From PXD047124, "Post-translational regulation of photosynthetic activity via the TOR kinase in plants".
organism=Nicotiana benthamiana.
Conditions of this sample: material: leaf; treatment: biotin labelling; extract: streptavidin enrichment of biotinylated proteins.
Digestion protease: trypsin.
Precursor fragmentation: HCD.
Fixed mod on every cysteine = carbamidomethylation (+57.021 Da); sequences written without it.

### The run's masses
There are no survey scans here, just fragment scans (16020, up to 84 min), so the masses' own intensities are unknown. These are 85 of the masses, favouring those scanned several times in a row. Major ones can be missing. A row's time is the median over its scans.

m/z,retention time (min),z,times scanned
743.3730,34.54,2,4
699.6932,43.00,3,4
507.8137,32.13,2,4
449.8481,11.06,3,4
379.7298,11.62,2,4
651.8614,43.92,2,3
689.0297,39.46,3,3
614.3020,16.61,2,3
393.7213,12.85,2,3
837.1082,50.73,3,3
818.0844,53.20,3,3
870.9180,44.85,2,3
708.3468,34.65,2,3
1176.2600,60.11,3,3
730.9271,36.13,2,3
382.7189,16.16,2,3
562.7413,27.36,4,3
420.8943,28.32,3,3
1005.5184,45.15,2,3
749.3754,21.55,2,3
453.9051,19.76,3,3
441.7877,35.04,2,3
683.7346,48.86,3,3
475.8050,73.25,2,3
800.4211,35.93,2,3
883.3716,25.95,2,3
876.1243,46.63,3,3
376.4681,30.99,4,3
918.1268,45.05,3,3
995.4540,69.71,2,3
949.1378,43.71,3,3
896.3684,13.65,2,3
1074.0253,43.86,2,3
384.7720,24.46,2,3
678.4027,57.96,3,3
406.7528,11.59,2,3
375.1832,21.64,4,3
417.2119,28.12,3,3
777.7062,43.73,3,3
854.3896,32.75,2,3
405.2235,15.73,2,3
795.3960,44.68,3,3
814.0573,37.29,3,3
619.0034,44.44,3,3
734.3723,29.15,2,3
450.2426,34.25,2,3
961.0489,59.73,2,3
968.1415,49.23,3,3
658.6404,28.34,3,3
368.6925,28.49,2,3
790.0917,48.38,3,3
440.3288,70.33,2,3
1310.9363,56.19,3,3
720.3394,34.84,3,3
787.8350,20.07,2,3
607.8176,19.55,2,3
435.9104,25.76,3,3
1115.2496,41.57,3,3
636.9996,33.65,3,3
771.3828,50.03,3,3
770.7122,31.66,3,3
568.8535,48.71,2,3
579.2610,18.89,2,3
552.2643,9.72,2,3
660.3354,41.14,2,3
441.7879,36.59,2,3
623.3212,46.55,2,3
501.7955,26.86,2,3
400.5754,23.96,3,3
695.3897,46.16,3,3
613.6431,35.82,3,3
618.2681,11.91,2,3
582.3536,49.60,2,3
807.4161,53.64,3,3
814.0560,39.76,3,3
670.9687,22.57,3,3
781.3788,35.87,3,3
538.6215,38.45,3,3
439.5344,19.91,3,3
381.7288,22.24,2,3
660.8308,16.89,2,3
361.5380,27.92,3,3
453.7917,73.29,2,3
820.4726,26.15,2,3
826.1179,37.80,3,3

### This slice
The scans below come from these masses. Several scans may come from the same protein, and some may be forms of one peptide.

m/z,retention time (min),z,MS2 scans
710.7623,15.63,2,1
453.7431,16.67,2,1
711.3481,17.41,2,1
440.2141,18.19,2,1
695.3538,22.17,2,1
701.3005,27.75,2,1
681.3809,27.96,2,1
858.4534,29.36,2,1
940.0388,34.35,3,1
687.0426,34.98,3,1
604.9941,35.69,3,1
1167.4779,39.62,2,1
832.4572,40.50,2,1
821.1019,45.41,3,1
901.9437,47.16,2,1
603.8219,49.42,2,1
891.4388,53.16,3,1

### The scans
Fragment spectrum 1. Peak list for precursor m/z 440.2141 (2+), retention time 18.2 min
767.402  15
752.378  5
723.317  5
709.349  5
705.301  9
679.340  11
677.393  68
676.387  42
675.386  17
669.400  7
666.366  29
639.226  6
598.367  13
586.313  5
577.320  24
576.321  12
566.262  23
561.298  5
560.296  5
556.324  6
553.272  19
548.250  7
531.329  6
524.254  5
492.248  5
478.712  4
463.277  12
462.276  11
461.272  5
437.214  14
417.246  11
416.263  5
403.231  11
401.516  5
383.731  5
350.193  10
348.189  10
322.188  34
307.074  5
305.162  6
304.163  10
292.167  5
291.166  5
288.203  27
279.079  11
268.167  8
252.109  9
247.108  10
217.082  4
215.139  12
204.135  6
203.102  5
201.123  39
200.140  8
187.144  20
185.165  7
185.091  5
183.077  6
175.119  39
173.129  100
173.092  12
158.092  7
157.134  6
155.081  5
Fragment ions:
158.092 y1-NH3
173.092 a2
175.119 y1
183.077 b2-H2O
305.162 y2-NH3
322.188 y2
437.214 y3
548.250 y4-H2O
566.262 y4
679.340 y5
Best match: EALEDFR
Est. probability: 0.50
Runners-up: EAIEDFR - 0.50
The I/L forms fit the peaks equally well.

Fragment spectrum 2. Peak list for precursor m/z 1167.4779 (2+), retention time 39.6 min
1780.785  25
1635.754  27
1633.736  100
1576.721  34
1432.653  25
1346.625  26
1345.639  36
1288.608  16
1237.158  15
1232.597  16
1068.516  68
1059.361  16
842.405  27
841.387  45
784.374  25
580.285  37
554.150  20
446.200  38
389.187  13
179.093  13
Fragment ions: none
Best match: not identified

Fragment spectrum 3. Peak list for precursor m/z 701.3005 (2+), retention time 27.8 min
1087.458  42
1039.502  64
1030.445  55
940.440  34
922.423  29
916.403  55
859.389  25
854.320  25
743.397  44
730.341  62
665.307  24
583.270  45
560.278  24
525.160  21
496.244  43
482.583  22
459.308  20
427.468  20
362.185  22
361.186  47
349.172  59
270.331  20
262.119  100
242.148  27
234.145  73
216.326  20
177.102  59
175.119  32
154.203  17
Fragment ions:
234.145 y2
349.172 y3
496.244 y4
583.270 y5
730.341 y6
859.389 y7
916.403 y8
1030.445 y9
1087.458 y10
Best match: [+42.0106]-ASNGNGEFSFDSK
Est. probability: 0.99

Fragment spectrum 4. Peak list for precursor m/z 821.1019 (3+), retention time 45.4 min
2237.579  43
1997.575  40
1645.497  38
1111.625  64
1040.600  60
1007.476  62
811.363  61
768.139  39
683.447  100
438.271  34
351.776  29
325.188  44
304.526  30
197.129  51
Fragment ions:
197.129 PV internal
325.188 PNI internal
438.271 PNII internal
683.447 y6
811.363 b7
1007.476 b9
1040.600 y9
1111.625 y10
Best match: QALYGYDPVLTEADLEPNIIVK
Est. probability: 0.60
Runners-up: something unlisted - 0.40

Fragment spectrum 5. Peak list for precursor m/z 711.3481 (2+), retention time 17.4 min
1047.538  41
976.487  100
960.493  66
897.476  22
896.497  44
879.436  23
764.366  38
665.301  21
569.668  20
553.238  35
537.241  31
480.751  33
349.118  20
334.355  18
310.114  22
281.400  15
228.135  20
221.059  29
Fragment ions:
228.135 b3
553.238 y5
879.436 y8
976.487 y9
1047.538 y10
Best match: GIGM[+15.9949]APVVQGGM[+31.9898]TR
Est. probability: 0.35
Runners-up: something unlisted - 0.65

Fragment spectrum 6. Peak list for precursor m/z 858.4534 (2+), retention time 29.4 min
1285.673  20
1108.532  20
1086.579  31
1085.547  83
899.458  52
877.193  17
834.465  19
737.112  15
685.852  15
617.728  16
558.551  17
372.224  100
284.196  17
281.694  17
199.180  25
Fragment ions:
199.180 a2
284.196 b3
372.224 y4
899.458 y10
1085.547 y12
1285.673 y14
Best match: ILGM[+15.9949]SLSVNAEGGVPGAK
Est. probability: 0.90

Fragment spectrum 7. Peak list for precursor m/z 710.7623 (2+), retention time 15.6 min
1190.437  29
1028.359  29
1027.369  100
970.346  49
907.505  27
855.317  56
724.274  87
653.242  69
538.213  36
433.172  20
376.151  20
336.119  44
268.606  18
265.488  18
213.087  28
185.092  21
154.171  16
Fragment ions: none
Best match: unknown

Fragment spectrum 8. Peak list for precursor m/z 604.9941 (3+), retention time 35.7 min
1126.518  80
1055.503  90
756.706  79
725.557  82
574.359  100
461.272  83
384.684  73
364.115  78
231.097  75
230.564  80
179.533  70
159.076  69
Fragment ions:
461.272 y4
574.359 y5
1055.503 b9
1126.518 b10
Best match: DDLRLPTDEALLSQVK
Est. probability: 0.90

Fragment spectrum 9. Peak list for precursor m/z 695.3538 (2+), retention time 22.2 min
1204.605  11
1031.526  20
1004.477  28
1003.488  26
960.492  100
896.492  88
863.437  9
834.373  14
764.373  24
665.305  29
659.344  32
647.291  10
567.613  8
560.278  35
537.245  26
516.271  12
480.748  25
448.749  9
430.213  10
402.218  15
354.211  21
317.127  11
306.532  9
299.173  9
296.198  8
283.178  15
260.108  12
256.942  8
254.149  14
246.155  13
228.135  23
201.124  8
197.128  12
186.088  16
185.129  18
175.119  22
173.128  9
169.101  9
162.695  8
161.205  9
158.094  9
Fragment ions:
158.094 y1-NH3
175.119 y1
186.088 QG internal
197.128 PV internal
228.135 b3
260.108 GMA internal
296.198 PVV internal
402.218 a5
430.213 b5
448.749 y9-CH4SO^2
480.748 y9^2
516.271 y10^2
537.245 y5
647.291 y6-H2O
665.305 y6
764.373 y7
863.437 y8
896.492 y9-CH4SO
960.492 y9
1031.526 y10
Best match: GIGMAPVVQGGM[+15.9949]TR
Est. probability: 0.99

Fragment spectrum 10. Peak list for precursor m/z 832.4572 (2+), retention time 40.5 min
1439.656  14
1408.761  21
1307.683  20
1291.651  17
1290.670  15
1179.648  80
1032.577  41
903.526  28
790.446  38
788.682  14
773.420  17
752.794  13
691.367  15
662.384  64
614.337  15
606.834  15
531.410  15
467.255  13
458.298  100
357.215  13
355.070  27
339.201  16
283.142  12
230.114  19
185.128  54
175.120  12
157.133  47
Fragment ions:
157.133 a2
185.128 b2
230.114 TQ internal
339.201 b4-H2O
357.215 b4
458.298 y4
467.255 b5-H2O
614.337 b6-H2O
662.384 y6
773.420 y7-NH3
790.446 y7
903.526 y8
1032.577 y9
1179.648 y10
1290.670 y11-NH3
1307.683 y11
1408.761 y12
Best match: ALATQFELQGFPTIK
Est. probability: 0.99

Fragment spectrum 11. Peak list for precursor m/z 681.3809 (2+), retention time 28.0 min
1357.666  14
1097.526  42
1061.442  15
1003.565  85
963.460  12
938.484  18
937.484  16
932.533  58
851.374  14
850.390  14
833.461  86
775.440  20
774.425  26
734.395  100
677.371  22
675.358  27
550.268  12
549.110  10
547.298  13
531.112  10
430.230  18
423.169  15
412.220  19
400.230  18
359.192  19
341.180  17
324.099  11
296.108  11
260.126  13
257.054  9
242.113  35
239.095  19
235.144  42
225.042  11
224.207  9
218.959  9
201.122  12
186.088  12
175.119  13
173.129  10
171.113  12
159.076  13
Fragment ions:
159.076 b2
171.113 VA internal
173.129 TV-CO internal
175.119 y1
201.122 TV internal
242.113 b3-H2O
260.126 b3
341.180 b4-H2O
359.192 b4
412.220 b5-H2O
430.230 b5
677.371 y6
734.395 y7
833.461 y8
932.533 y9
1003.565 y10
Best match: SATVAVVGNGFIAR
Est. probability: 0.99

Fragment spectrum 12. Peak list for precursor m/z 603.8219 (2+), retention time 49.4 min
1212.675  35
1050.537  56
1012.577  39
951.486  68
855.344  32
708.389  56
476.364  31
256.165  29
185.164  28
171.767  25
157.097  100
Fragment ions:
157.097 b2
256.165 b3
951.486 y9
1050.537 y10
Best match: VGVSLSGVMETK
Est. probability: 0.45
Runners-up: something unlisted - 0.55

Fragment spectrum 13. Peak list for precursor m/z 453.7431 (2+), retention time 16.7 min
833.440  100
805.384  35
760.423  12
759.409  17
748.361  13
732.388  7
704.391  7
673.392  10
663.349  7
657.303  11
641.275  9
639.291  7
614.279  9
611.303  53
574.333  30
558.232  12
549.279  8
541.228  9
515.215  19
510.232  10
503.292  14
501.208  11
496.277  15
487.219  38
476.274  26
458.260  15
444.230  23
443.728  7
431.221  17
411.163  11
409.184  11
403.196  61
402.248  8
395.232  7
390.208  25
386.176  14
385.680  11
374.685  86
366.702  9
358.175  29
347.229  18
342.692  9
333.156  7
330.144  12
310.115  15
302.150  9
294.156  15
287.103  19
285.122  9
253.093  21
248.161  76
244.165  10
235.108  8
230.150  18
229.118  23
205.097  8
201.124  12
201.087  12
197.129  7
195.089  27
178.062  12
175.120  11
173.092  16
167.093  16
Fragment ions:
175.120 y1
205.097 b2
333.156 b3
342.692 y7-H2O^2
386.176 b4-H2O
390.208 y4
503.292 y5
574.333 y6
759.409 y8
Best match: FGQALSAGR
Est. probability: 0.90

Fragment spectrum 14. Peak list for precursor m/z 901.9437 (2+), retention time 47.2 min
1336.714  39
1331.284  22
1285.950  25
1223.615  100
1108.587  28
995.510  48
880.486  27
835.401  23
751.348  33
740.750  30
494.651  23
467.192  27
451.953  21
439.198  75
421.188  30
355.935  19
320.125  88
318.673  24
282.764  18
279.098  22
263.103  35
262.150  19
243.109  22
Fragment ions:
263.103 b2
279.098 YD internal
320.125 b3
439.198 a4
467.192 b4
880.486 y8
995.510 y9
1108.587 y10
1223.615 y11
1336.714 y12
Best match: FDGFIDLDGYDTIALK
Est. probability: 0.90

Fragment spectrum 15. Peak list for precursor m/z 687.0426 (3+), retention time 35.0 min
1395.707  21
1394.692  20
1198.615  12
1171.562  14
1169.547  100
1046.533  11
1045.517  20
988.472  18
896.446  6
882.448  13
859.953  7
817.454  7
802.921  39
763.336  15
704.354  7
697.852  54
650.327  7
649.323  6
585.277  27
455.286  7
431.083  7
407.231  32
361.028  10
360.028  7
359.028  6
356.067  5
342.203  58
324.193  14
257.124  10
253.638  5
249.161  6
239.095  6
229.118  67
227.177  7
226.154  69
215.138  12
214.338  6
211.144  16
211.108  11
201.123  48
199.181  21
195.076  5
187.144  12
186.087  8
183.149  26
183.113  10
Fragment ions:
183.149 IP-CO internal
199.181 LI-CO internal
201.123 a2
211.108 b2-H2O
211.144 IP internal
226.154 PK internal
227.177 LI internal
229.118 b2
324.193 b3-H2O
342.203 b3
407.231 y3
455.286 b4
585.277 y11^2
649.323 y12^2
697.852 y13^2
802.921 y15^2
1169.547 y11
1394.692 y13
1395.707 y13 isotope
Best match: EVLIPIPKPTGYTGADPYK
Est. probability: 0.90

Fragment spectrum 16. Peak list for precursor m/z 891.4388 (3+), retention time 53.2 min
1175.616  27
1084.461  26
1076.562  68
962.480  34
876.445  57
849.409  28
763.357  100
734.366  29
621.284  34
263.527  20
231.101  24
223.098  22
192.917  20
Fragment ions:
621.284 b5
734.366 b6
763.357 y7
849.409 b7
876.445 y8
962.480 b8
1076.562 y10
1175.616 y11
Best match: TDYQLIDISEDGFVSLLTENGNTK
Est. probability: 0.90

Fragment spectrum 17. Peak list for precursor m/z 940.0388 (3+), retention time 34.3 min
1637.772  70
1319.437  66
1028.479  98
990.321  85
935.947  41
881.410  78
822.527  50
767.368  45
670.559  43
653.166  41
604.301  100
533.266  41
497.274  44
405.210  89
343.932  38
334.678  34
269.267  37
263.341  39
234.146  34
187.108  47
Fragment ions:
187.108 a2
234.146 y2
405.210 y4
533.266 y5
604.301 y6
767.368 y7
881.410 y8
990.321 b9
1028.479 y9
1319.437 b12
Best match: VDGDDDEEDVDDIDNEFNYAQGNSK
Est. probability: 0.90

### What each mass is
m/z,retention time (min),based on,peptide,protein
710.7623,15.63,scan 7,unknown,-
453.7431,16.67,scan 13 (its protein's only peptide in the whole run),FGQALSAGR,"Bifunctional aspartokinase/homoserine dehydrogenase, chloroplastic-like (A0A1U7WD14) (rests on one peptide)"
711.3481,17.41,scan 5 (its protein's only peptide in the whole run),GIGM[+15.9949]APVVQGGM[+31.9898]TR (only a guess),"Protein PLANT CADMIUM RESISTANCE 2 (A0A1S4BT66), if the peptide is right (rests on one peptide)"
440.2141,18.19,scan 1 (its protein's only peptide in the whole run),EALEDFR (I or L uncertain),"Outer envelope protein 64, chloroplastic (A0A1U7X2S2) (rests on one peptide)"
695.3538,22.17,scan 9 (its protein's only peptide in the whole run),GIGMAPVVQGGM[+15.9949]TR,Protein PLANT CADMIUM RESISTANCE 2 (A0A1S4BT66) (rests on one peptide)
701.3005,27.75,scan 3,[+42.0106]-ASNGNGEFSFDSK,phosphoenolpyruvate carboxykinase (ATP) (A0A1U7XED9)
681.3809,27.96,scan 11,SATVAVVGNGFIAR,Pectinesterase (A0A1S3Z2T8)
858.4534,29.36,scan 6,ILGM[+15.9949]SLSVNAEGGVPGAK,Probable complex I intermediate-associated protein 30 (A0A1U7VRP4)
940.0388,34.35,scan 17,VDGDDDEEDVDDIDNEFNYAQGNSK,Cellulose synthase (A0A1U7VPJ1)
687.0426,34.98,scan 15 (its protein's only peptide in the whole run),EVLIPIPKPTGYTGADPYK,Uncharacterized protein LOC104217607 (A0A1U7VDS0) (rests on one peptide)
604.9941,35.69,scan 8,DDLRLPTDEALLSQVK,a variant or close relative of Eukaryotic translation initiation factor 5A (A0A1U7XB63)
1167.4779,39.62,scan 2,unknown,-
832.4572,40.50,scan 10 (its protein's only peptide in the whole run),ALATQFELQGFPTIK,PDI2 (rests on one peptide)
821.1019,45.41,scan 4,QALYGYDPVLTEADLEPNIIVK (uncertain),"Cellulose synthase (A0A1U7VPJ1), if the peptide is right"
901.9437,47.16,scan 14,FDGFIDLDGYDTIALK,Probable complex I intermediate-associated protein 30 (A0A1U7VRP4)
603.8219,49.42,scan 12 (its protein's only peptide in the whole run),VGVSLSGVMETK (only a guess),"Amine oxidase (A0A1U7XYL3), if the peptide is right (rests on one peptide)"
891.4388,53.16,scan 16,TDYQLIDISEDGFVSLLTENGNTK,Eukaryotic translation initiation factor 5A (A0A1U7XB63)

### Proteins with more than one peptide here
- Scans 6 and 14: 2 peptides of Probable complex I intermediate-associated protein 30 (LOC104221241, A0A1U7VRP4, Nicotiana sylvestris). These scans cover residues 106-121 and 191-208 of its 227 residues.
- Scans 8 and 16: 2 peptides of Eukaryotic translation initiation factor 5A (LOC104234937, A0A1U7XB63, Nicotiana sylvestris) or of its close relatives.